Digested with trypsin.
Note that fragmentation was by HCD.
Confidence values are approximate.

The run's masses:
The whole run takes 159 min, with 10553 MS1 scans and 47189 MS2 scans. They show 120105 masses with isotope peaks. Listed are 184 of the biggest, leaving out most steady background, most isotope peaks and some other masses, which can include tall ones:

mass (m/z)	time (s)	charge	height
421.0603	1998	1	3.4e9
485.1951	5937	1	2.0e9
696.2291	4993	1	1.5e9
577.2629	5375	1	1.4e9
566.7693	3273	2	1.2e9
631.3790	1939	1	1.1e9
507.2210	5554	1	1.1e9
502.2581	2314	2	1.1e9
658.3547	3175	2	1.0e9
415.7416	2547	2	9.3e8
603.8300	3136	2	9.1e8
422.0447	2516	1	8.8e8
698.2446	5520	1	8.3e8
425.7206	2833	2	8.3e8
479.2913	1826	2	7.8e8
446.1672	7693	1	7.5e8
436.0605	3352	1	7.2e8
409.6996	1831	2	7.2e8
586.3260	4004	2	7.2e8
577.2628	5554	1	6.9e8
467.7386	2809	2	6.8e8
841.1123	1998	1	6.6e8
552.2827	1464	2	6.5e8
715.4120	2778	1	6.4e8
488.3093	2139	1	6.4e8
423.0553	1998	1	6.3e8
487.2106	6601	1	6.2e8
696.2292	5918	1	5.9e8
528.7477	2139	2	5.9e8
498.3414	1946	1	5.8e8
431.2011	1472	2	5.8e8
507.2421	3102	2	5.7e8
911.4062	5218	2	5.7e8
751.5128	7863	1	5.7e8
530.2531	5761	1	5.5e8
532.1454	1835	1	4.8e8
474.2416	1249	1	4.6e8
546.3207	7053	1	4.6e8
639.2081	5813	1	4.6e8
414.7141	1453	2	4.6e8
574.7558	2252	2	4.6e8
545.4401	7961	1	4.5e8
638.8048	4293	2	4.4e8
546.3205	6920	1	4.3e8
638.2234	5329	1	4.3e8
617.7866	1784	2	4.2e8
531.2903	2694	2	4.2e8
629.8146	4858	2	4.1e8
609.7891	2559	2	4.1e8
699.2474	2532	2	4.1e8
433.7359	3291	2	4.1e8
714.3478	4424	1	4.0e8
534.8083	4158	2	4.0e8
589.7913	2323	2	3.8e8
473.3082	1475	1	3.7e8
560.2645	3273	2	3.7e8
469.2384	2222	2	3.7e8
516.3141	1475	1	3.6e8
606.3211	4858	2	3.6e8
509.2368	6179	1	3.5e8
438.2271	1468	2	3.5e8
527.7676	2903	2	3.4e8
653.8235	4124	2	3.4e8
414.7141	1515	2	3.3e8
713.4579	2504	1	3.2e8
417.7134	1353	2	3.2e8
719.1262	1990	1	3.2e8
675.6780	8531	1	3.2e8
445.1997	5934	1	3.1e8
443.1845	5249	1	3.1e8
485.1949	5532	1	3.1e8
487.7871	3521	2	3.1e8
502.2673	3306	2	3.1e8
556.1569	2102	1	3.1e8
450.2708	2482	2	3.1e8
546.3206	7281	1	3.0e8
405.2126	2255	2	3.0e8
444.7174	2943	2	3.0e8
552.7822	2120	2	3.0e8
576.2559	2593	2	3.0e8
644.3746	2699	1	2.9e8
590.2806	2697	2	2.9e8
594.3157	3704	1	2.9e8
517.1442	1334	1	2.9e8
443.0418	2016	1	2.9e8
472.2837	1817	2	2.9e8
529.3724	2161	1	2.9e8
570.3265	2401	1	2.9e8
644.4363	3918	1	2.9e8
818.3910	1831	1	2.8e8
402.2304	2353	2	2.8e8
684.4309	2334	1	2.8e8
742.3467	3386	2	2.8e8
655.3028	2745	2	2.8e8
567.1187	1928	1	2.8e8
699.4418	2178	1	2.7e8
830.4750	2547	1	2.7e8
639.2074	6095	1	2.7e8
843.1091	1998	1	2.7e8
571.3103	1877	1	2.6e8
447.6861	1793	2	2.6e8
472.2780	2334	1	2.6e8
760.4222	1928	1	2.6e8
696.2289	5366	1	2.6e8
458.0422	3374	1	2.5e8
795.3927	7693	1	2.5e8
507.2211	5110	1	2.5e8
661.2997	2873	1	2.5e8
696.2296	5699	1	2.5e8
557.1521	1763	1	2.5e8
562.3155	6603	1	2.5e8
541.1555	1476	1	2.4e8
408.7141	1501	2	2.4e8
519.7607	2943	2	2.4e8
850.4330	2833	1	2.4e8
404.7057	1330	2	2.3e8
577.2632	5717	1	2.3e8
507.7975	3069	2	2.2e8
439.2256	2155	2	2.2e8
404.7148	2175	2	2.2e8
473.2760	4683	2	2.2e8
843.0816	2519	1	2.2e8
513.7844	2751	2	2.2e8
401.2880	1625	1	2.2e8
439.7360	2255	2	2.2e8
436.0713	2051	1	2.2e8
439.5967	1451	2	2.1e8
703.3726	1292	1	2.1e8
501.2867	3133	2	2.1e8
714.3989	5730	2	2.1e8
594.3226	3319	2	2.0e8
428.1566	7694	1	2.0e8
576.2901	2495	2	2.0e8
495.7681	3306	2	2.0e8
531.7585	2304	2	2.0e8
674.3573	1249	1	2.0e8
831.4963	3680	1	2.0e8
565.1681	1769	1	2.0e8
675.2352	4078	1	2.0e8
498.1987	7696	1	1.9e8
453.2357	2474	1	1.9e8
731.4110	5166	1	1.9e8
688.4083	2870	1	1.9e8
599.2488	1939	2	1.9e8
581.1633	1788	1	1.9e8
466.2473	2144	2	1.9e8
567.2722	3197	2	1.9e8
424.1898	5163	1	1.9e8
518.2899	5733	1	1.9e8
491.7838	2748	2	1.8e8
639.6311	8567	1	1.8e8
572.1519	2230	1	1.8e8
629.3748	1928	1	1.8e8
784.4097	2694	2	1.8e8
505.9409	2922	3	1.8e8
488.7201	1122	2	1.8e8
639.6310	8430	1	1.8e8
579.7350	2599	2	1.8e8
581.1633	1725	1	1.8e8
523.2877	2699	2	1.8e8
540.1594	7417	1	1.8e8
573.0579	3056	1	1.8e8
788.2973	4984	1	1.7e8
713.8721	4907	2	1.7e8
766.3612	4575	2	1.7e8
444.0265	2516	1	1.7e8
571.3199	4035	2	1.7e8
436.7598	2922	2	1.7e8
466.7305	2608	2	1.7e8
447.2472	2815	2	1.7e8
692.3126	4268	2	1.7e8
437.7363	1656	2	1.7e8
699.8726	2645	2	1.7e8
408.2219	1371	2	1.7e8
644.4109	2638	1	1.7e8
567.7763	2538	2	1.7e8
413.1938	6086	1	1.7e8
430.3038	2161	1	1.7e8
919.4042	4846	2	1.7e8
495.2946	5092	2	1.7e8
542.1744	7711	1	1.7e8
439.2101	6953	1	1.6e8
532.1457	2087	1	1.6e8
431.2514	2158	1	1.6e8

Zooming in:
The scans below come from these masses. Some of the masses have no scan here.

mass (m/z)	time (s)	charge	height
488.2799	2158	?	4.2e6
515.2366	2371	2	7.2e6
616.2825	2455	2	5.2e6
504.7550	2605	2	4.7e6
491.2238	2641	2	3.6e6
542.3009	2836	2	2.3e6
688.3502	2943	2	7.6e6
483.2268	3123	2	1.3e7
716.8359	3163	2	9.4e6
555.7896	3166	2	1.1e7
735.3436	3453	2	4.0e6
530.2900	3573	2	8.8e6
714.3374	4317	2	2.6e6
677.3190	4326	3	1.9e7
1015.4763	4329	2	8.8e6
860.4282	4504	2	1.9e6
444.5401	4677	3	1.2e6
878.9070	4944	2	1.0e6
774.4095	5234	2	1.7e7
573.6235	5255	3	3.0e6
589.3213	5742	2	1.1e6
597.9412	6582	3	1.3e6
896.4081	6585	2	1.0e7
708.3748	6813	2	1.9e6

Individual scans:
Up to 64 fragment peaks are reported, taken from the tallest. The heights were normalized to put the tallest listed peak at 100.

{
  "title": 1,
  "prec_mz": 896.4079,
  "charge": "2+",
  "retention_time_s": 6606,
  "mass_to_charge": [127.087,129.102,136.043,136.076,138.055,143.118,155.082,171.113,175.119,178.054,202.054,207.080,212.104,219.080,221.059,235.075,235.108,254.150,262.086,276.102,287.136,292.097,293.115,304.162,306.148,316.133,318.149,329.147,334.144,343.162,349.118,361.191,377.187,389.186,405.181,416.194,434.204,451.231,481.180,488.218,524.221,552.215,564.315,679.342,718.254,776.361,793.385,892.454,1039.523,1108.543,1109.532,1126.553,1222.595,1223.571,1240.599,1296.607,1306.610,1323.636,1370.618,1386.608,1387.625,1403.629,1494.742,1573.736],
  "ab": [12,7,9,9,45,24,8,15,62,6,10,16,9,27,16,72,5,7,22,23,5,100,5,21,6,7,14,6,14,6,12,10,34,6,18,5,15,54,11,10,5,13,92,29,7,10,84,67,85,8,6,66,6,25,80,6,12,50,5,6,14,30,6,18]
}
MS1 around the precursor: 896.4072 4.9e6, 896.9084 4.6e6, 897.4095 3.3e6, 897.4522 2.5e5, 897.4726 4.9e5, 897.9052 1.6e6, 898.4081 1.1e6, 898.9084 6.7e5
Fragment assignments:
* 175.119 = y1
* 207.080 = internal M[Oxidation]S-CO
* 235.075 = internal M[Oxidation]S
* 235.108 = internal SF
* 262.086 = internal M[Oxidation]N
* 287.136 = y2-NH3
* 292.097 = b3
* 304.162 = y2
* 329.147 = internal VND
* 343.162 = internal NDL
* 349.118 = internal M[Oxidation]NS
* 377.187 = a4
* 405.181 = b4
* 434.204 = y3-NH3
* 451.231 = y3
* 488.218 = b5-CH4SO
* 524.221 = a5
* 552.215 = b5
* 564.315 = y4
* 679.342 = y5
* 776.361 = y6-NH3
* 793.385 = y6
* 892.454 = y7
* 1039.523 = y8
* 1108.543 = y9-H2O
* 1109.532 = y9-NH3
* 1126.553 = y9
* 1222.595 = y10-H2O
* 1223.571 = y10-NH3
* 1240.599 = y10
* 1323.636 = y11-CH4SO
* 1370.618 = y11-NH3
* 1387.625 = y11
Best match: GM[Oxidation]SIM[Oxidation]NSFVNDLFER
Certainty: secure

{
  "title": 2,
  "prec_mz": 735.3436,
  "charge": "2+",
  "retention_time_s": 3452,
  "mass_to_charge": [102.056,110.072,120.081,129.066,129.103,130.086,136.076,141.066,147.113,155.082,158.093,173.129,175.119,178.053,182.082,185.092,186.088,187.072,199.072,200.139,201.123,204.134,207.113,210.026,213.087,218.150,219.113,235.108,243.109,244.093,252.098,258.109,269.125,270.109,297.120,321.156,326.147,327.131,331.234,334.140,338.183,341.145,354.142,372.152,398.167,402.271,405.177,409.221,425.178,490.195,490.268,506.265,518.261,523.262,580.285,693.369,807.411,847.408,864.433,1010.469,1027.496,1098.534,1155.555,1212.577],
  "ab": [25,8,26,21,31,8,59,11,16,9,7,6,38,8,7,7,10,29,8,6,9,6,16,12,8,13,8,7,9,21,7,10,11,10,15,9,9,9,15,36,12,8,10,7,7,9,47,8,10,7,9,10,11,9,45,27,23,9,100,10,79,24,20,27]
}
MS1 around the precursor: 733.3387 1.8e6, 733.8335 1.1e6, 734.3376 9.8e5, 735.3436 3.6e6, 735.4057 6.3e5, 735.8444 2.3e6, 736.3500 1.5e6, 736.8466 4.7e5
Fragment assignments:
* 102.056 = imm(E)
* 129.066 = b2
* 136.076 = imm(Y)
* 158.093 = y1-NH3
* 175.119 = y1
* 186.088 = internal NA
* 187.072 = internal GE
* 207.113 = internal AY-CO
* 235.108 = internal AY
* 243.109 = internal GNA
* 244.093 = internal GEG
* 258.109 = b3
* 297.120 = b4-H2O
* 321.156 = y2-NH3
* 338.183 = y2
* 354.142 = b5-H2O
* 372.152 = b5
* 409.221 = y3
* 425.178 = b6-H2O
* 523.262 = y4
* 580.285 = y5
* 693.369 = y6
* 807.411 = y7
* 847.408 = y8-NH3
* 864.433 = y8
* 1010.469 = y9-NH3
* 1027.496 = y9
* 1098.534 = y10
* 1155.555 = y11
* 1212.577 = y12
Best match: AGEGGAYGNLGNAYR
Certainty: secure

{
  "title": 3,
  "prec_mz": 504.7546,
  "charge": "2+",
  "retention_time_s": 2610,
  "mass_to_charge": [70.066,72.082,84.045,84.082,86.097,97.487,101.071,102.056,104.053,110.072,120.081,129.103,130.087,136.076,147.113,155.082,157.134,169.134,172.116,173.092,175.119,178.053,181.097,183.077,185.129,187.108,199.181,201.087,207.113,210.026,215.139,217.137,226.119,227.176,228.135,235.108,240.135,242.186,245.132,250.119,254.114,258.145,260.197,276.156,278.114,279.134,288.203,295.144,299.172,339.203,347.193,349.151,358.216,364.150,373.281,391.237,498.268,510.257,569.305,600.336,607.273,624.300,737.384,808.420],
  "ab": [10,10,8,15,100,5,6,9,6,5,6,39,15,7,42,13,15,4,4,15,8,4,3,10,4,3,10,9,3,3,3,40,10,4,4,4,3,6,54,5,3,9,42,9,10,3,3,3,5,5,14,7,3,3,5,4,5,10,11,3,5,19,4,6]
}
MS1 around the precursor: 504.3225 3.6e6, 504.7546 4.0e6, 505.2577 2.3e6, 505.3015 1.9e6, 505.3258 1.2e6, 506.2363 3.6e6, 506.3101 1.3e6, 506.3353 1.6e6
Fragment assignments:
* 84.045 = imm(E-H2O)
* 84.082 = imm(K-NH3)
* 86.097 = imm(L/I)
* 102.056 = a1
* 129.103 = y1-H2O
* 130.087 = y1-NH3
* 136.076 = imm(Y)
* 147.113 = y1
* 157.134 = internal AI-CO
* 173.092 = a2
* 183.077 = b2-H2O
* 185.129 = internal AI
* 201.087 = b2
* 207.113 = internal YA-CO
* 228.135 = internal IN
* 235.108 = internal YA
* 250.119 = internal NY-CO
* 254.114 = b3-H2O
* 258.145 = y2-H2O
* 276.156 = y2
* 278.114 = internal NY
* 299.172 = internal AIN
* 347.193 = y3
* 349.151 = internal NYA
* 364.150 = internal YAE
* 510.257 = y4
* 607.273 = y5-NH3
* 624.300 = y5
* 737.384 = y6
* 808.420 = y7
Best match: EAAINYAEK
Certainty: secure

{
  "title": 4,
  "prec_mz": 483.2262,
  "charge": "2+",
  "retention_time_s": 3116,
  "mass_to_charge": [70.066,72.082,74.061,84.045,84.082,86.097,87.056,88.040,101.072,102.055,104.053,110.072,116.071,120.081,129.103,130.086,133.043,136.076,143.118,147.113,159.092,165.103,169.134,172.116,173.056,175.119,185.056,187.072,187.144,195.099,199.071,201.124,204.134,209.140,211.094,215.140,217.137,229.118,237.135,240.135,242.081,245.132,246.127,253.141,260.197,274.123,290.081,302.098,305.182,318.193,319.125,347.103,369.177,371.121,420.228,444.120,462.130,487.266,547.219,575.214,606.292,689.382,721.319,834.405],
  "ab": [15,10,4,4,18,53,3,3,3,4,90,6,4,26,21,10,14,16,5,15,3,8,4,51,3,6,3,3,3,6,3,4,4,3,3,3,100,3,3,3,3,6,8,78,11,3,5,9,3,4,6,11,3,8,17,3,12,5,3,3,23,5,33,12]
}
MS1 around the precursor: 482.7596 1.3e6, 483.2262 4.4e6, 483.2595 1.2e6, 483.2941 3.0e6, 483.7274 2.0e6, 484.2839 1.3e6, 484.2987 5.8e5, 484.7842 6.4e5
Fragment assignments:
* 84.045 = imm(E-H2O)
* 84.082 = imm(K-NH3)
* 86.097 = imm(L/I)
* 88.040 = imm(D)
* 102.055 = imm(E)
* 104.053 = imm(M)
* 129.103 = y1-H2O
* 130.086 = y1-NH3
* 133.043 = imm(C(cam))
* 147.113 = y1
* 173.056 = internal DG
* 187.072 = internal GE
* 201.124 = internal LD-CO
* 217.137 = a2
* 229.118 = internal LD
* 245.132 = b2
* 246.127 = internal C[Carbamidomethyl]L-CO
* 260.197 = y2
* 274.123 = internal C[Carbamidomethyl]L
* 290.081 = internal EC[Carbamidomethyl]
* 302.098 = internal DGE
* 347.103 = internal GEC[Carbamidomethyl]
* 420.228 = y3
* 462.130 = internal DGEC[Carbamidomethyl]
* 606.292 = y5
* 721.319 = y6
* 834.405 = y7
Best match: MLDGEC[Carbamidomethyl]LK
Certainty: secure

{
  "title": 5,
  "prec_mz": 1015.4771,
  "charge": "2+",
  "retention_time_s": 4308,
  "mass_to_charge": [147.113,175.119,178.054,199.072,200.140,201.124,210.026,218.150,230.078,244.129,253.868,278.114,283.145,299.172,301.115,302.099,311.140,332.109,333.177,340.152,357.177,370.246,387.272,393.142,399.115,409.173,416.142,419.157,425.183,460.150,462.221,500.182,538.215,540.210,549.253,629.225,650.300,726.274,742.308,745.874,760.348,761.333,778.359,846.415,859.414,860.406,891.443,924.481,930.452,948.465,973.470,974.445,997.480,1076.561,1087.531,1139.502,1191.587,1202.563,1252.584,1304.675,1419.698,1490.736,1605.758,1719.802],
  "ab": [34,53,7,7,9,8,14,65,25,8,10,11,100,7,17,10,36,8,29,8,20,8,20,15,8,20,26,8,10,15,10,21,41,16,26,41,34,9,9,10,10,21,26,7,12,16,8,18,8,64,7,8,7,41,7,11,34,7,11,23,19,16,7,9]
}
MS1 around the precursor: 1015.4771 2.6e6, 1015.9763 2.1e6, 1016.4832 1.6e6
Fragment assignments:
* 147.113 = y1
* 200.140 = y2-H2O
* 201.124 = y2-NH3
* 218.150 = y2
* 230.078 = internal ND
* 244.129 = internal DK
* 278.114 = internal YN
* 283.145 = a2
* 299.172 = internal GIQ
* 301.115 = internal NDA
* 302.099 = internal DAD
* 311.140 = b2
* 332.109 = internal SED
* 333.177 = y3
* 393.142 = internal YND
* 416.142 = internal NDAD
* 425.183 = b3
* 462.221 = y4
* 540.210 = b4
* 549.253 = y5
* 650.300 = y6
* 726.274 = b6
* 745.874 = y14++
* 760.348 = y7-H2O
* 761.333 = y7-NH3
* 778.359 = y7
* 860.406 = y16++
* 891.443 = y8
* 930.452 = y9-H2O
* 948.465 = y9
* 1076.561 = y10
* 1139.502 = b10
* 1191.587 = y11
* 1252.584 = b11
* 1304.675 = y12
* 1419.698 = y13
* 1490.736 = y14
* 1605.758 = y15
* 1719.802 = y16
Best match: FYNDADLDKGIQTSEDAK
Certainty: secure

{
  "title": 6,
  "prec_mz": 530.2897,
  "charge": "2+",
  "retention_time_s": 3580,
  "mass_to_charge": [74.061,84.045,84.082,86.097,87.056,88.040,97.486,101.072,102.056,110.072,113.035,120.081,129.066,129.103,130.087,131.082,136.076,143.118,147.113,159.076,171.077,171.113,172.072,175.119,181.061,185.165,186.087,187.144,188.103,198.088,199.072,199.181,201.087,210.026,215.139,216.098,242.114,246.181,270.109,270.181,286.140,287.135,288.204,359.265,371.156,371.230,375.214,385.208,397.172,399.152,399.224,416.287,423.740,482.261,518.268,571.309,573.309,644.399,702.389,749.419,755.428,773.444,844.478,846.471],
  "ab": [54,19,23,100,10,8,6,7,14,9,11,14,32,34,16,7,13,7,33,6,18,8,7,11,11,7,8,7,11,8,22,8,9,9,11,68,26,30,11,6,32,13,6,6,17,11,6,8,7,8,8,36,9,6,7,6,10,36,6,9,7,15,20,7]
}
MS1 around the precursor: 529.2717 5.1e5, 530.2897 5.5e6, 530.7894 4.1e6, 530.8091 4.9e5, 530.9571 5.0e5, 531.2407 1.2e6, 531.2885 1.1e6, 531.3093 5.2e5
Fragment assignments:
* 74.061 = a1
* 84.045 = imm(E-H2O)
* 84.082 = imm(K-NH3)
* 86.097 = imm(L/I)
* 87.056 = imm(N)
* 88.040 = imm(D)
* 102.056 = imm(E)
* 129.103 = y1-H2O
* 130.087 = y1-NH3
* 143.118 = internal GI-CO
* 147.113 = y1
* 171.113 = internal GI
* 186.087 = internal NA
* 188.103 = a2
* 198.088 = b2-H2O
* 199.072 = b2-NH3
* 201.087 = internal AE
* 216.098 = b2
* 246.181 = y2
* 270.109 = b3-NH3
* 270.181 = internal GIV
* 286.140 = internal IDG
* 287.135 = b3
* 359.265 = y3
* 385.208 = internal DGIV
* 399.152 = b4-NH3
* 399.224 = internal IDGI
* 416.287 = y4
* 644.399 = y6
* 755.428 = y7-H2O
* 773.444 = y7
* 844.478 = y8
Best match: TNAEIDGIVK
Certainty: secure

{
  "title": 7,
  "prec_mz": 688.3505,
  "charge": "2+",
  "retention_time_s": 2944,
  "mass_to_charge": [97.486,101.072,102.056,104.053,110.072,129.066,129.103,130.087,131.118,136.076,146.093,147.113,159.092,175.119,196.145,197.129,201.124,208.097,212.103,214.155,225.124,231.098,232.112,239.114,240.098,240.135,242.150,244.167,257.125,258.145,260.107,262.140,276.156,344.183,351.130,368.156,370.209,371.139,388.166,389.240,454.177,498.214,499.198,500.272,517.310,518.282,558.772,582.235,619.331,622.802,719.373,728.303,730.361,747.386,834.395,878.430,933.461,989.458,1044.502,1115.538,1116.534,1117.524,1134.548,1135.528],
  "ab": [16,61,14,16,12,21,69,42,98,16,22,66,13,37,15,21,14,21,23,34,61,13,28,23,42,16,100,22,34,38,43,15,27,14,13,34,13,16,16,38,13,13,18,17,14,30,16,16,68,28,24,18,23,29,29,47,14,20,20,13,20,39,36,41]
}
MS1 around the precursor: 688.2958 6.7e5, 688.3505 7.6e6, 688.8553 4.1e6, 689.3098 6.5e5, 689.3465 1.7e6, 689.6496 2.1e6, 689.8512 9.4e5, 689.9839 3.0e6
Fragment assignments:
* 101.072 = imm(Q)
* 102.056 = imm(E)
* 104.053 = imm(M)
* 129.103 = y1-H2O
* 130.087 = y1-NH3
* 147.113 = y1
* 214.155 = a2
* 225.124 = b2-NH3
* 231.098 = internal TE
* 232.112 = internal QM-CO
* 242.150 = b2
* 257.125 = internal QQ
* 258.145 = y2-H2O
* 260.107 = internal QM
* 276.156 = y2
* 344.183 = internal TEL
* 370.209 = b3
* 388.166 = internal QQM
* 389.240 = y3
* 500.272 = y4-H2O
* 518.282 = y4
* 558.772 = y9-H2O++
* 619.331 = y5
* 622.802 = y10-H2O++
* 730.361 = y6-NH3
* 747.386 = y6
* 878.430 = y7
* 989.458 = y8-NH3
* 1116.534 = y9-H2O
* 1117.524 = y9-NH3
* 1134.548 = y9
Best match: IQQQMQTELEK
Certainty: secure

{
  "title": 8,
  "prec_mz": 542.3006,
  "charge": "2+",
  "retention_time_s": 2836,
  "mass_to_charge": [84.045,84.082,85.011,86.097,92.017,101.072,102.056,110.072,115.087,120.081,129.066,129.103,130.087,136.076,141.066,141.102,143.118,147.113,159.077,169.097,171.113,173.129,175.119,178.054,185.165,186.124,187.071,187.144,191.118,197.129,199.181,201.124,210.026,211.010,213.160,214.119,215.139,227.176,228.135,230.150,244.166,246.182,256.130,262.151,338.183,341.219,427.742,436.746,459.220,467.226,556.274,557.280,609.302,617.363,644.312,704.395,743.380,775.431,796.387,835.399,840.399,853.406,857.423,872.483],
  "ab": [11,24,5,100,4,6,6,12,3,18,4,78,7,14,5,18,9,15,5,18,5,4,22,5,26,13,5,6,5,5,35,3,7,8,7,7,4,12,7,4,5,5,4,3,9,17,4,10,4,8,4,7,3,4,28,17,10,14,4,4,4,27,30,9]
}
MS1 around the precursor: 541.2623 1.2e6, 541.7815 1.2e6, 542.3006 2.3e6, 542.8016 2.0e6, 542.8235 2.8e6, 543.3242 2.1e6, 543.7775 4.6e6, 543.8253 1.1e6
Fragment assignments:
* 86.097 = imm(L/I)
* 110.072 = imm(H)
* 175.119 = y1
* 199.181 = a2
* 227.176 = b2
* 341.219 = b3
* 557.280 = y5
* 644.312 = y6
* 743.380 = y7
* 840.399 = y8-NH3
* 857.423 = y8
Best match: IINVSSSAHR
Certainty: secure

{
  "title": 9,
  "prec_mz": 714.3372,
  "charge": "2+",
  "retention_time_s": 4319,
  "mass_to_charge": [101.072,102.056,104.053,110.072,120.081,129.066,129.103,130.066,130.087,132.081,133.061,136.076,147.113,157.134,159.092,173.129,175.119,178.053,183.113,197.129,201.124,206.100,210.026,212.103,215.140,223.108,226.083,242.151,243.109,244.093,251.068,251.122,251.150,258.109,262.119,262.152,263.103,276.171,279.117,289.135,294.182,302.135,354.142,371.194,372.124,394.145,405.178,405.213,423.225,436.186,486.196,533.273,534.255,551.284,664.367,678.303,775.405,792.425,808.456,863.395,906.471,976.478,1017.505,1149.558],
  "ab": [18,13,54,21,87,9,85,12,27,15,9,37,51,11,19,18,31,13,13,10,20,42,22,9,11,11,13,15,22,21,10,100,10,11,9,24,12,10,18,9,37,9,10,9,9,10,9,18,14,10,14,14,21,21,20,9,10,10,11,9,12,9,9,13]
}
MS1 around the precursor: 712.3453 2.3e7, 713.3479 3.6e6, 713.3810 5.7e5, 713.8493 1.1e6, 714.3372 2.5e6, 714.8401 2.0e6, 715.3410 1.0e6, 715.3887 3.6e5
Fragment assignments:
* 101.072 = imm(Q)
* 102.056 = imm(E)
* 104.053 = imm(M)
* 120.081 = imm(F)
* 129.103 = y1-H2O
* 130.087 = y1-NH3
* 147.113 = y1
* 242.151 = internal QI
* 243.109 = internal QN
* 244.093 = internal DQ
* 251.122 = a2
* 258.109 = internal QE
* 263.103 = internal FD
* 276.171 = y2-H2O
* 279.117 = b2
* 294.182 = y2
* 371.194 = internal IQE
* 394.145 = b3
* 405.178 = internal QEF
* 405.213 = y3-H2O
* 423.225 = y3
* 486.196 = internal DQNQ
* 533.273 = y4-H2O
* 534.255 = y4-NH3
* 551.284 = y4
* 664.367 = y5
* 775.405 = y6-NH3
* 792.425 = y6
* 906.471 = y7
* 1017.505 = y8-NH3
* 1149.558 = y9
Best match: MFDQNQIQEFK
Certainty: secure

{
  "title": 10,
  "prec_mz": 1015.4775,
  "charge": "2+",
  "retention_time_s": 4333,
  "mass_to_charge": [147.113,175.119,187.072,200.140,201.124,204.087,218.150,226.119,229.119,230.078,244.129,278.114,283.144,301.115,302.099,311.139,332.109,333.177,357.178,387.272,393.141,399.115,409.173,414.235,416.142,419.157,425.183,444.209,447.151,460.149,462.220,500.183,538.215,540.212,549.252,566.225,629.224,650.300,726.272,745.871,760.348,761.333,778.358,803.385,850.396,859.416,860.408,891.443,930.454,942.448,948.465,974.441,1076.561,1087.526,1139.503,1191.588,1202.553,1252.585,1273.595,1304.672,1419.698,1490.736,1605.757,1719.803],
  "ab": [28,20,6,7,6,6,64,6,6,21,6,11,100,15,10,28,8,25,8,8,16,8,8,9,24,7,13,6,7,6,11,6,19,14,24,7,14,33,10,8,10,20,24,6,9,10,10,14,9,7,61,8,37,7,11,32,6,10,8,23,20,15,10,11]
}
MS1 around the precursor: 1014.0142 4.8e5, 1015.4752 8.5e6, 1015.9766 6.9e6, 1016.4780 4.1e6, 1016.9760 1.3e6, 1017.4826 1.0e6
The same precursor as scan 5 and at about the same time. Recurring here: scan 5's y11, y12, y13, y14, y14++, y15, y16 and y16++.
Fragment assignments:
* 147.113 = y1
* 187.072 = internal DA
* 200.140 = y2-H2O
* 201.124 = y2-NH3
* 218.150 = y2
* 229.119 = internal DL
* 230.078 = internal ND
* 244.129 = internal DK
* 278.114 = internal YN
* 283.144 = a2
* 301.115 = internal NDA
* 302.099 = internal DAD
* 311.139 = b2
* 332.109 = internal SED
* 333.177 = y3
* 393.141 = internal YND
* 414.235 = internal LDKG
* 416.142 = internal NDAD
* 425.183 = b3
* 444.209 = y4-H2O
* 462.220 = y4
* 540.212 = b4
* 549.252 = y5
* 650.300 = y6
* 726.272 = b6
* 745.871 = y14++
* 760.348 = y7-H2O
* 761.333 = y7-NH3
* 778.358 = y7
* 803.385 = y15++
* 860.408 = y16++
* 891.443 = y8
* 930.454 = y9-H2O
* 948.465 = y9
* 1076.561 = y10
* 1139.503 = b10
* 1191.588 = y11
* 1252.585 = b11
* 1304.672 = y12
* 1419.698 = y13
* 1490.736 = y14
* 1605.757 = y15
* 1719.803 = y16
Best match: FYNDADLDKGIQTSEDAK
Certainty: secure

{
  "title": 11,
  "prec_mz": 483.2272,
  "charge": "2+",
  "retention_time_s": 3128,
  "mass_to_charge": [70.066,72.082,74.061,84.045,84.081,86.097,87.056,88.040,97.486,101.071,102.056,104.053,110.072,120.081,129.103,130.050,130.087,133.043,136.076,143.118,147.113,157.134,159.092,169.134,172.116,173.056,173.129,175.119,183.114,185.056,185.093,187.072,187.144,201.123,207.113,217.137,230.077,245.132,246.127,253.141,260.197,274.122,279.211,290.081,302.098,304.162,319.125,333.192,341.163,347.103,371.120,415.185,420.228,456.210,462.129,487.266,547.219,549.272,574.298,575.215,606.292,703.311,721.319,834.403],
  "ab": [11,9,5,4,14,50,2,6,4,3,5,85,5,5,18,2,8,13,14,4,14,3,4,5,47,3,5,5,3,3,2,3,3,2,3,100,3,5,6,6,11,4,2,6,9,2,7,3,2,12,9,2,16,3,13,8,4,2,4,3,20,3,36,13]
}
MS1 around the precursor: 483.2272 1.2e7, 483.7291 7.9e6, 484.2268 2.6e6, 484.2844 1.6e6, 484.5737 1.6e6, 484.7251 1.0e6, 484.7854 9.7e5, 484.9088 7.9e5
The same precursor as scan 4 and at about the same time. The peaks in common include that scan's b2, y1, y2, y3, y5, y6 and y7.
Fragment assignments:
* 84.045 = imm(E-H2O)
* 84.081 = imm(K-NH3)
* 86.097 = imm(L/I)
* 88.040 = imm(D)
* 102.056 = imm(E)
* 104.053 = imm(M)
* 129.103 = y1-H2O
* 130.087 = y1-NH3
* 133.043 = imm(C(cam))
* 147.113 = y1
* 173.056 = internal DG
* 187.072 = internal GE
* 217.137 = a2
* 245.132 = b2
* 246.127 = internal C[Carbamidomethyl]L-CO
* 260.197 = y2
* 274.122 = internal C[Carbamidomethyl]L
* 290.081 = internal EC[Carbamidomethyl]
* 302.098 = internal DGE
* 347.103 = internal GEC[Carbamidomethyl]
* 415.185 = internal LDGE
* 420.228 = y3
* 462.129 = internal DGEC[Carbamidomethyl]
* 549.272 = y4
* 606.292 = y5
* 703.311 = y6-H2O
* 721.319 = y6
* 834.403 = y7
Best match: MLDGEC[Carbamidomethyl]LK
Certainty: secure

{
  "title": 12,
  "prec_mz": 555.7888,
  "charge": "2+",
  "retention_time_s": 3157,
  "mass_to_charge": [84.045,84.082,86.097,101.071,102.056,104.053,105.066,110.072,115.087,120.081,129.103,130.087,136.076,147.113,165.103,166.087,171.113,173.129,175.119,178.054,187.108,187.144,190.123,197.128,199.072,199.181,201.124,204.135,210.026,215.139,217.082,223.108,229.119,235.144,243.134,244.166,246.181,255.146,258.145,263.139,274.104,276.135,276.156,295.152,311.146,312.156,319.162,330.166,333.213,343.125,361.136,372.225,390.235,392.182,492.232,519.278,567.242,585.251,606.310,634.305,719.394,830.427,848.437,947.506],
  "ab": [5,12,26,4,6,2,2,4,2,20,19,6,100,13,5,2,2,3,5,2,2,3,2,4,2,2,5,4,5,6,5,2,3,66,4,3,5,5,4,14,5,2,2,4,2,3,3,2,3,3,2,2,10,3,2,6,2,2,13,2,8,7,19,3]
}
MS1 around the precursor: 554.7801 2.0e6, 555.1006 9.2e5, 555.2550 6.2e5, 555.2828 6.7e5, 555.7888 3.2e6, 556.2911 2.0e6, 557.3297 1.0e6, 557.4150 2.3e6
Fragment assignments:
* 84.045 = imm(E-H2O)
* 84.082 = imm(K-NH3)
* 86.097 = imm(L/I)
* 102.056 = imm(E)
* 129.103 = y1-H2O
* 130.087 = y1-NH3
* 136.076 = imm(Y)
* 147.113 = y1
* 173.129 = internal LS-CO
* 187.108 = internal SV
* 199.072 = internal SE-H2O
* 201.124 = internal LS
* 215.139 = internal EL-CO
* 217.082 = internal SE
* 229.119 = internal VE
* 235.144 = a2
* 243.134 = internal EL
* 246.181 = y2
* 263.139 = b2
* 274.104 = internal SEG
* 312.156 = internal ELS-H2O
* 330.166 = internal ELS
* 333.213 = y3
* 361.136 = internal SEGS
* 372.225 = y4-H2O
* 390.235 = y4
* 392.182 = b3
* 519.278 = y5
* 606.310 = y6
* 719.394 = y7
* 830.427 = y8-H2O
* 848.437 = y8
* 947.506 = y9
Best match: YVELSEGSVK
Certainty: secure

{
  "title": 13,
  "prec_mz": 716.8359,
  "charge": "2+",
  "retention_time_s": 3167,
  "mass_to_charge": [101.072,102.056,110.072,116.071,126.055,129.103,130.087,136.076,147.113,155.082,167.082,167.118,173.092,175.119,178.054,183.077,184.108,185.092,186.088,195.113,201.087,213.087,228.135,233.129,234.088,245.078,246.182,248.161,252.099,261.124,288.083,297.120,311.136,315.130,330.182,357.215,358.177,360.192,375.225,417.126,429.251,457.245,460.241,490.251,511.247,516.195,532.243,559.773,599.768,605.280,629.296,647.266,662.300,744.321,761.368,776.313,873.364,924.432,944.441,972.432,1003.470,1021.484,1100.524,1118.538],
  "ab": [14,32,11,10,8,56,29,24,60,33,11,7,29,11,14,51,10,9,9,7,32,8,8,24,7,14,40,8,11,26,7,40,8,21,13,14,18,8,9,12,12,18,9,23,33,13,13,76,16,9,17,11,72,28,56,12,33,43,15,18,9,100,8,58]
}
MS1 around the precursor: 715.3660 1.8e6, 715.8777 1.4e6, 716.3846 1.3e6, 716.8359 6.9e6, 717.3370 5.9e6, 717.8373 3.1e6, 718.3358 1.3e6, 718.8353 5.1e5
Fragment assignments:
* 102.056 = a1
* 129.103 = y1-H2O
* 130.087 = y1-NH3
* 136.076 = imm(Y)
* 147.113 = y1
* 167.118 = internal PP-CO
* 173.092 = a2
* 183.077 = b2-H2O
* 186.088 = internal AN
* 195.113 = internal PP
* 201.087 = b2
* 233.129 = internal PY-CO
* 245.078 = internal DE
* 246.182 = y2
* 261.124 = internal PY
* 288.083 = internal GDD
* 297.120 = b3-H2O
* 315.130 = b3
* 357.215 = y3-H2O
* 358.177 = internal PPY
* 360.192 = internal PYV
* 375.225 = y3
* 417.126 = internal GDDE
* 457.245 = internal PPYV
* 490.251 = y4
* 511.247 = y9++
* 532.243 = internal PYVGD
* 559.773 = y10++
* 605.280 = y5
* 629.296 = internal PPYVGD
* 647.266 = internal PYVGDD
* 662.300 = y6
* 761.368 = y7
* 924.432 = y8
* 1003.470 = y9-H2O
* 1021.484 = y9
* 1100.524 = y10-H2O
* 1118.538 = y10
Best match: EANPPYVGDDEVK
Certainty: secure

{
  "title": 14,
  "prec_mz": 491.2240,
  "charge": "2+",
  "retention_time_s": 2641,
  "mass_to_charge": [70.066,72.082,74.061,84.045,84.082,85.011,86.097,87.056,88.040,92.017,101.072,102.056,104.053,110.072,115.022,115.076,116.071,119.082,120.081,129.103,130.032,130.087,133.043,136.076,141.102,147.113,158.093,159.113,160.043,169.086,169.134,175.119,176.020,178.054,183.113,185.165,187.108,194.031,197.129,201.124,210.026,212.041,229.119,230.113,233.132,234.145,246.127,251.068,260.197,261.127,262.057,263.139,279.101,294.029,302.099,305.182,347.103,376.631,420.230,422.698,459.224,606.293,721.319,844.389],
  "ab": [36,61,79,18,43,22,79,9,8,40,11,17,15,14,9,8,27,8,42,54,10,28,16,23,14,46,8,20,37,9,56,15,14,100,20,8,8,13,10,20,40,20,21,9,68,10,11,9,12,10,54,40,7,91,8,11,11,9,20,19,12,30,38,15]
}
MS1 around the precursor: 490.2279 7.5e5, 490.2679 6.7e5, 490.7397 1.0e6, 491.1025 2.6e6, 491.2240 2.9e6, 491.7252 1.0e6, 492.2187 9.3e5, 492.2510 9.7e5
Compared with scan 11, this peptide measures about 15.99 Da heavier. Recurring here: that scan's y1, y2, y3, y5 and y6. Moved by the same mass: scan 11's b2 to 261.127.
Fragment assignments:
* 84.045 = imm(E-H2O)
* 84.082 = imm(K-NH3)
* 86.097 = imm(L/I)
* 88.040 = imm(D)
* 102.056 = imm(E)
* 104.053 = imm(M)
* 129.103 = y1-H2O
* 130.087 = y1-NH3
* 133.043 = imm(C(cam))
* 147.113 = y1
* 197.129 = b2-CH4SO
* 233.132 = a2
* 260.197 = y2
* 261.127 = b2
* 302.099 = internal DGE
* 347.103 = internal GEC[Carbamidomethyl]
* 420.230 = y3
* 459.224 = p-CH4SO++
* 606.293 = y5
* 721.319 = y6
Best match: M[Oxidation]LDGEC[Carbamidomethyl]LK
Certainty: secure

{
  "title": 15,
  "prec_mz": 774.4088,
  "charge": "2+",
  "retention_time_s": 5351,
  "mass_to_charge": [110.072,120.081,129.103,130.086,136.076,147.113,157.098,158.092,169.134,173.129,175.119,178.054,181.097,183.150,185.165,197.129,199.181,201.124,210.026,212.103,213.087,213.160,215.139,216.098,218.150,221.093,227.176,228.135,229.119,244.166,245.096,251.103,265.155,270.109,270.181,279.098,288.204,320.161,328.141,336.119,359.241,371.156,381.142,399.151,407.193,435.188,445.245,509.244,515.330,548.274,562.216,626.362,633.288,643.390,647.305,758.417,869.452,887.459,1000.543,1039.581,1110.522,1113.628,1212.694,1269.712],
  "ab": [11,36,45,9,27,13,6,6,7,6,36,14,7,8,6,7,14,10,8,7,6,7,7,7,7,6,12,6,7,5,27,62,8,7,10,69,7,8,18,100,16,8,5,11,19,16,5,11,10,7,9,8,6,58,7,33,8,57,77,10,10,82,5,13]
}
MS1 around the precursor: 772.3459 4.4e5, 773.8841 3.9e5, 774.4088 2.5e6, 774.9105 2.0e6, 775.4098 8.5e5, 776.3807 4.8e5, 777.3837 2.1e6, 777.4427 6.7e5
Fragment assignments:
* 129.103 = internal GV-CO
* 136.076 = imm(Y)
* 157.098 = internal GV
* 158.092 = y1-NH3
* 175.119 = y1
* 185.165 = internal VL-CO
* 199.181 = internal LL-CO
* 213.160 = internal VL
* 221.093 = internal YG
* 227.176 = internal LL
* 228.135 = internal GVA
* 251.103 = a2
* 270.181 = internal GVL
* 279.098 = b2
* 288.204 = y2
* 320.161 = internal YGV
* 336.119 = b3
* 359.241 = y3
* 407.193 = a4
* 435.188 = b4
* 515.330 = y5
* 548.274 = b5
* 626.362 = y6-NH3
* 643.390 = y6
* 758.417 = y7
* 869.452 = y8-H2O
* 887.459 = y8
* 1000.543 = y9
* 1113.628 = y10
* 1212.694 = y11
* 1269.712 = y12
Best match: DYGVLLEDQGVALR
Certainty: secure

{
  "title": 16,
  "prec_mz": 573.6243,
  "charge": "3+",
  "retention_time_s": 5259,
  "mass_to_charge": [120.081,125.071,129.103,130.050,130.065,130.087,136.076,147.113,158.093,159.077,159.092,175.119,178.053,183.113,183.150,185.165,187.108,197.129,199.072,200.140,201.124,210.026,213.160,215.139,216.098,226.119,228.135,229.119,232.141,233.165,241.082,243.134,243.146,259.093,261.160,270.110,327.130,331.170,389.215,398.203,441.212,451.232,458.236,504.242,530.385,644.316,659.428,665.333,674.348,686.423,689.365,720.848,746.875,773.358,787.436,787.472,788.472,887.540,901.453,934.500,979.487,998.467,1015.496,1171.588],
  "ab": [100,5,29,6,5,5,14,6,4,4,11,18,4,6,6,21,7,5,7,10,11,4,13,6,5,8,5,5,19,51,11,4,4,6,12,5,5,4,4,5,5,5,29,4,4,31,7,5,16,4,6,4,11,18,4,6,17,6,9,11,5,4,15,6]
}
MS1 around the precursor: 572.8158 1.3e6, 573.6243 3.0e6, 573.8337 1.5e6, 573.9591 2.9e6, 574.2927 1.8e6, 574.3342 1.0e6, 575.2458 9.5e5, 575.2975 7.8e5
Fragment assignments:
* 120.081 = imm(F)
* 158.093 = y1-NH3
* 159.077 = internal SA
* 159.092 = imm(W)
* 175.119 = y1
* 215.139 = internal LE-CO
* 216.098 = internal SAG
* 228.135 = internal AGV
* 232.141 = y2
* 233.165 = a2
* 243.134 = internal LE
* 243.146 = internal NK
* 261.160 = b2
* 441.212 = y4-NH3
* 451.232 = y7++
* 458.236 = y4
* 644.316 = y5
* 665.333 = y12++
* 720.848 = y13-H2O++
* 773.358 = y6
* 901.453 = y7
* 998.467 = y8-NH3
* 1015.496 = y8
* 1171.588 = y10
Best match: FLESAGVNKEWPEGR
Certainty: secure

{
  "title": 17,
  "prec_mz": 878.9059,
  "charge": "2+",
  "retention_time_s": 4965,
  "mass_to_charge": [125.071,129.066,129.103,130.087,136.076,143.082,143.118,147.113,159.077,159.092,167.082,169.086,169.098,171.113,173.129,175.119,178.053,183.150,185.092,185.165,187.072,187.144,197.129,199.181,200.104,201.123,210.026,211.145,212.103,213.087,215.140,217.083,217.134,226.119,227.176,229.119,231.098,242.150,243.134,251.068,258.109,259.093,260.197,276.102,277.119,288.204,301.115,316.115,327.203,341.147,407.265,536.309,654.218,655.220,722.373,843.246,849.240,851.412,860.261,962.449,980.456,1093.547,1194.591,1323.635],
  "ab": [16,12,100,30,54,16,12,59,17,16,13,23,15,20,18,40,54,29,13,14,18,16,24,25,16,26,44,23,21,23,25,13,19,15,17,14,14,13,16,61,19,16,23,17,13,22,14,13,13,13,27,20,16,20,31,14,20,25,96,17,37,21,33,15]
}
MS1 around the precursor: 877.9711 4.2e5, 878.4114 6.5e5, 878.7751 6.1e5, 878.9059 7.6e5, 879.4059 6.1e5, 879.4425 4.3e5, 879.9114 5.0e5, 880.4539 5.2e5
Fragment assignments: none made
Best match: not identified

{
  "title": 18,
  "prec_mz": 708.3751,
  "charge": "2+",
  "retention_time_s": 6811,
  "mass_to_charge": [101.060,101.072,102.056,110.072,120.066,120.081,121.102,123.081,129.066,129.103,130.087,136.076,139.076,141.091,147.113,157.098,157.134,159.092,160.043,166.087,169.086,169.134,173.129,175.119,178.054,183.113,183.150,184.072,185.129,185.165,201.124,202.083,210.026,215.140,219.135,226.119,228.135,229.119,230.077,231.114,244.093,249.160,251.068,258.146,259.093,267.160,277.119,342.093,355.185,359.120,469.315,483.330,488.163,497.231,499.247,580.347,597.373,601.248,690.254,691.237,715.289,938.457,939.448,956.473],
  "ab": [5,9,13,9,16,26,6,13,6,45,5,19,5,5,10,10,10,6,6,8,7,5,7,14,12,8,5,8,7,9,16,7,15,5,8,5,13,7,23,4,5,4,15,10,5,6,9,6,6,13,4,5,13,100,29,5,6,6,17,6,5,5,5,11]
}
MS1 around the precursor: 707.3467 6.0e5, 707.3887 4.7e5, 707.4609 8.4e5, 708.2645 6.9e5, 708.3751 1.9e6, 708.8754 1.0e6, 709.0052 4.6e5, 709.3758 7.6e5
Fragment assignments:
* 102.056 = y1-H2O
* 120.066 = y1
* 201.124 = y2-H2O
* 202.083 = a2
* 219.135 = y2
* 228.135 = internal AGV
* 230.077 = b2
* 258.146 = y3-H2O
* 342.093 = b3-NH3
* 359.120 = b3
* 469.315 = internal LNKL
* 488.163 = b4
* 601.248 = b5
* 715.289 = b6
* 938.457 = b8-H2O
* 939.448 = b8-NH3
* 956.473 = b8
Best match: NDEELNKLLAGVT
Certainty: secure

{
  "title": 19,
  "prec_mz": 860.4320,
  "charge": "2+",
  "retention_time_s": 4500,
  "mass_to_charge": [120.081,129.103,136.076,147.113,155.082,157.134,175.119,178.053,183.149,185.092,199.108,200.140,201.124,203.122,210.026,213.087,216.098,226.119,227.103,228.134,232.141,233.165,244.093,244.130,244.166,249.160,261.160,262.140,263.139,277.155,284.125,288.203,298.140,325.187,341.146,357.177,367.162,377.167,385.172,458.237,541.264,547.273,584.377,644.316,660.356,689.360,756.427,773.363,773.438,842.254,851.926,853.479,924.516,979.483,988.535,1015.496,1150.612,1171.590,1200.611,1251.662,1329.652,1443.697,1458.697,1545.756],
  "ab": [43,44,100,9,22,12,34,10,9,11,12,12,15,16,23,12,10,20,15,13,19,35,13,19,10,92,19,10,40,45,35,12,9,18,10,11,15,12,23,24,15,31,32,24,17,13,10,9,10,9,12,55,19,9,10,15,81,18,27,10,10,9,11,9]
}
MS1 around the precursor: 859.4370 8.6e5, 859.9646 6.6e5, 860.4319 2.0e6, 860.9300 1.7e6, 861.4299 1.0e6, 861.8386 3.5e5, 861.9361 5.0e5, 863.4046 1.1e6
Fragment assignments:
* 120.081 = imm(F)
* 175.119 = y1
* 232.141 = y2
* 233.165 = a2
* 261.160 = b2
* 458.237 = y4
* 644.316 = y5
* 773.363 = y6
* 1015.496 = y8
* 1171.590 = y10
* 1329.652 = y12
* 1458.697 = y13
Best match: FLESAGVNKEWPEGR selected as M+1
Certainty: secure

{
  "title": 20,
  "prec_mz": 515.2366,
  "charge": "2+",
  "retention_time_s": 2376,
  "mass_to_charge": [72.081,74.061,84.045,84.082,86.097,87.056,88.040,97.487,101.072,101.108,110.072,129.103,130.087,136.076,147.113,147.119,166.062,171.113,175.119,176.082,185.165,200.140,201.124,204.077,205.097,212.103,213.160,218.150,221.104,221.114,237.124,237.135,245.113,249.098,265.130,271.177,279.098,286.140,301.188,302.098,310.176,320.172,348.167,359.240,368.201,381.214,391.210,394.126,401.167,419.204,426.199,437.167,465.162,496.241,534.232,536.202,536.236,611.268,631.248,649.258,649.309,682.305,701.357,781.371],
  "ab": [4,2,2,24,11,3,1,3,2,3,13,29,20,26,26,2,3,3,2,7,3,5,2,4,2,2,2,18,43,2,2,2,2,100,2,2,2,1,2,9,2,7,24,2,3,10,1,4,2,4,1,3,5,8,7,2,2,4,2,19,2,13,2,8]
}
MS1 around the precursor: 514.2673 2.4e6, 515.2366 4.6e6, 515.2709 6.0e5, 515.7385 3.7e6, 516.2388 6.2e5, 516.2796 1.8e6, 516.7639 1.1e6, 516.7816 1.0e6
Fragment assignments:
* 72.081 = imm(V)
* 84.045 = a1
* 84.082 = imm(K-NH3)
* 88.040 = imm(D)
* 101.072 = imm(Q)
* 101.108 = imm(K)
* 110.072 = imm(H)
* 129.103 = y1-H2O
* 130.087 = y1-NH3
* 136.076 = imm(Y)
* 147.113 = y1
* 171.113 = internal VA
* 200.140 = y2-H2O
* 201.124 = y2-NH3
* 218.150 = y2
* 221.104 = a2
* 237.135 = internal HV
* 249.098 = b2
* 279.098 = internal DY
* 286.140 = internal VAD
* 302.098 = internal ADD
* 320.172 = a3
* 348.167 = b3
* 381.214 = y3
* 391.210 = a4
* 394.126 = internal DDY
* 401.167 = internal VADD
* 419.204 = b4
* 465.162 = internal ADDY
* 496.241 = y4
* 534.232 = b5
* 611.268 = y5
* 631.248 = b6-H2O
* 649.258 = b6
* 682.305 = y6
* 781.371 = y7
Best match: [Gln->pyro-Glu]-QHVADDYAK
Certainty: secure

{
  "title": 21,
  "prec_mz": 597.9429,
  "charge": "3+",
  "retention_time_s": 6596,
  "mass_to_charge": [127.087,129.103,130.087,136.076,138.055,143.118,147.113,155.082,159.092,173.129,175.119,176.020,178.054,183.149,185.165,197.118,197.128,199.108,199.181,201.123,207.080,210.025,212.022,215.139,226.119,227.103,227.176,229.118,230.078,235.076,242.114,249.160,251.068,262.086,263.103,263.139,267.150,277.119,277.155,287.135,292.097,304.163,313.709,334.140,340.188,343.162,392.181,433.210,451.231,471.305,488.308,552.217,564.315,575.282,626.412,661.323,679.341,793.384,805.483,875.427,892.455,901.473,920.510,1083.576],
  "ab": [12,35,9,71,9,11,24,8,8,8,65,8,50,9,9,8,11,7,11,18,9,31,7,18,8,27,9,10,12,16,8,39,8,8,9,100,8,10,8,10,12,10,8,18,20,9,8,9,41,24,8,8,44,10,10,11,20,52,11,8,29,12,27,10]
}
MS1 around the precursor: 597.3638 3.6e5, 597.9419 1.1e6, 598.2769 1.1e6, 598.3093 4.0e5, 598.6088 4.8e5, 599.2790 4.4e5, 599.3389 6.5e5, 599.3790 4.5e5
The same neutral mass as scan 1, in a different charge state and at about the same time. Shared peaks include that scan's b5, y1, y2, y3, y4, y5, y6 and y7.
Fragment assignments:
* 175.119 = y1
* 226.119 = y3++
* 287.135 = y2-NH3
* 292.097 = b3
* 304.163 = y2
* 343.162 = internal NDL
* 451.231 = y3
* 552.217 = b5
* 564.315 = y4
* 679.341 = y5
* 793.384 = y6
* 875.427 = y7-NH3
* 892.455 = y7
Best match: GM[Oxidation]SIM[Oxidation]NSFVNDLFER
Certainty: secure

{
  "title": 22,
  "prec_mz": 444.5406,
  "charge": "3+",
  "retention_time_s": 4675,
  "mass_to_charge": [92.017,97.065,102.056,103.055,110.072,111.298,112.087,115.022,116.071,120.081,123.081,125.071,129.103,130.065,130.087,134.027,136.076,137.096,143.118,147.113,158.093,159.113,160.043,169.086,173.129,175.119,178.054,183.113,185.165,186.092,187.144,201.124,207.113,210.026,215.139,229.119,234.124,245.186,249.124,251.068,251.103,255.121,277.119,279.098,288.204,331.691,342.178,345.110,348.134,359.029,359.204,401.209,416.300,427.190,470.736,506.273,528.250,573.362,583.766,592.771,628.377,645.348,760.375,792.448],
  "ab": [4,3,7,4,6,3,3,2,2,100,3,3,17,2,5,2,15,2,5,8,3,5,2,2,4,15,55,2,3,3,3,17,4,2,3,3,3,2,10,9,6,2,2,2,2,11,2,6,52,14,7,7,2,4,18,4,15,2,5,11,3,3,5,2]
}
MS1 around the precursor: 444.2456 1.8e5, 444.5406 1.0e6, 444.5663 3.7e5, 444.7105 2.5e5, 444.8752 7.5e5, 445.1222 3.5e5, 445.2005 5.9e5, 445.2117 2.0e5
Fragment assignments:
* 102.056 = imm(E)
* 112.087 = imm(R-NH3)
* 120.081 = imm(F)
* 136.076 = imm(Y)
* 158.093 = y1-NH3
* 175.119 = y1
* 249.124 = a2
* 251.103 = internal DY-CO
* 277.119 = b2
* 279.098 = internal DY
* 331.691 = y5++
* 342.178 = y3-NH3
* 359.204 = y3
* 470.736 = y7++
* 506.273 = y4
* 528.250 = y8++
* 583.766 = y9-H2O++
* 592.771 = y9++
* 645.348 = y5-NH3
* 760.375 = y6-NH3
Best match: FEDYDRFPSR
Certainty: secure

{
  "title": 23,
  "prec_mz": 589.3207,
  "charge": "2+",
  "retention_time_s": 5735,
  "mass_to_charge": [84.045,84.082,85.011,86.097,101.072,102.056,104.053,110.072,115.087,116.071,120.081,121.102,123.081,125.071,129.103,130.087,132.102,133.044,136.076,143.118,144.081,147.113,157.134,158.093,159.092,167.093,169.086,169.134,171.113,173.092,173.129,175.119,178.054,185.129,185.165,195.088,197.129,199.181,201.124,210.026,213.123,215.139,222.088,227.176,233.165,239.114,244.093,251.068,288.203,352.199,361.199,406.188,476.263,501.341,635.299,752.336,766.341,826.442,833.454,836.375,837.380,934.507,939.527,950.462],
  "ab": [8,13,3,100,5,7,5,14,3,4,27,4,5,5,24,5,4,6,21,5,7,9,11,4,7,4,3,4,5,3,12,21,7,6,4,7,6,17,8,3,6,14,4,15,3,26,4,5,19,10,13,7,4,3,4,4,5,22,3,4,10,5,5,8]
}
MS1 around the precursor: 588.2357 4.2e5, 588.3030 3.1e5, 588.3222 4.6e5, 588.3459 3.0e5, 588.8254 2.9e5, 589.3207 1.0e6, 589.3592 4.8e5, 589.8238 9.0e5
Fragment assignments:
* 84.045 = imm(Q-NH3)
* 86.097 = imm(L/I)
* 101.072 = imm(Q)
* 110.072 = imm(H)
* 158.093 = y1-NH3
* 175.119 = y1
* 239.114 = b2
* 288.203 = y2
* 352.199 = b3
* 826.442 = y7
* 939.527 = y8
Best match: THLPTPQDLR
Certainty: uncertain

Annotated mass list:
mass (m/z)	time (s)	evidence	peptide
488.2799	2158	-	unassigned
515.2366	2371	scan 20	[Gln->pyro-Glu]-QHVADDYAK
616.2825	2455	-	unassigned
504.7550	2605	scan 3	EAAINYAEK
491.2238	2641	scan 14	M[Oxidation]LDGEC[Carbamidomethyl]LK
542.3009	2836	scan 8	IINVSSSAHR
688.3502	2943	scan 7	IQQQMQTELEK
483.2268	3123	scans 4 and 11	MLDGEC[Carbamidomethyl]LK
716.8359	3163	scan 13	EANPPYVGDDEVK
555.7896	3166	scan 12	YVELSEGSVK
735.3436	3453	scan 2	AGEGGAYGNLGNAYR
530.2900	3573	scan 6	TNAEIDGIVK
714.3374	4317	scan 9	MFDQNQIQEFK
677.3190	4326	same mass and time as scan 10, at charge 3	FYNDADLDKGIQTSEDAK
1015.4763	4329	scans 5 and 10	FYNDADLDKGIQTSEDAK
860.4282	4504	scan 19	FLESAGVNKEWPEGR selected as M+1
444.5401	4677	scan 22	FEDYDRFPSR
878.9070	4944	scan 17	unassigned
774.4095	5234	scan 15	DYGVLLEDQGVALR
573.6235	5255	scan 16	FLESAGVNKEWPEGR
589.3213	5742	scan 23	THLPTPQDLR (only a guess)
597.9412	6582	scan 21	GM[Oxidation]SIM[Oxidation]NSFVNDLFER
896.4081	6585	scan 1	GM[Oxidation]SIM[Oxidation]NSFVNDLFER
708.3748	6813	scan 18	NDEELNKLLAGVT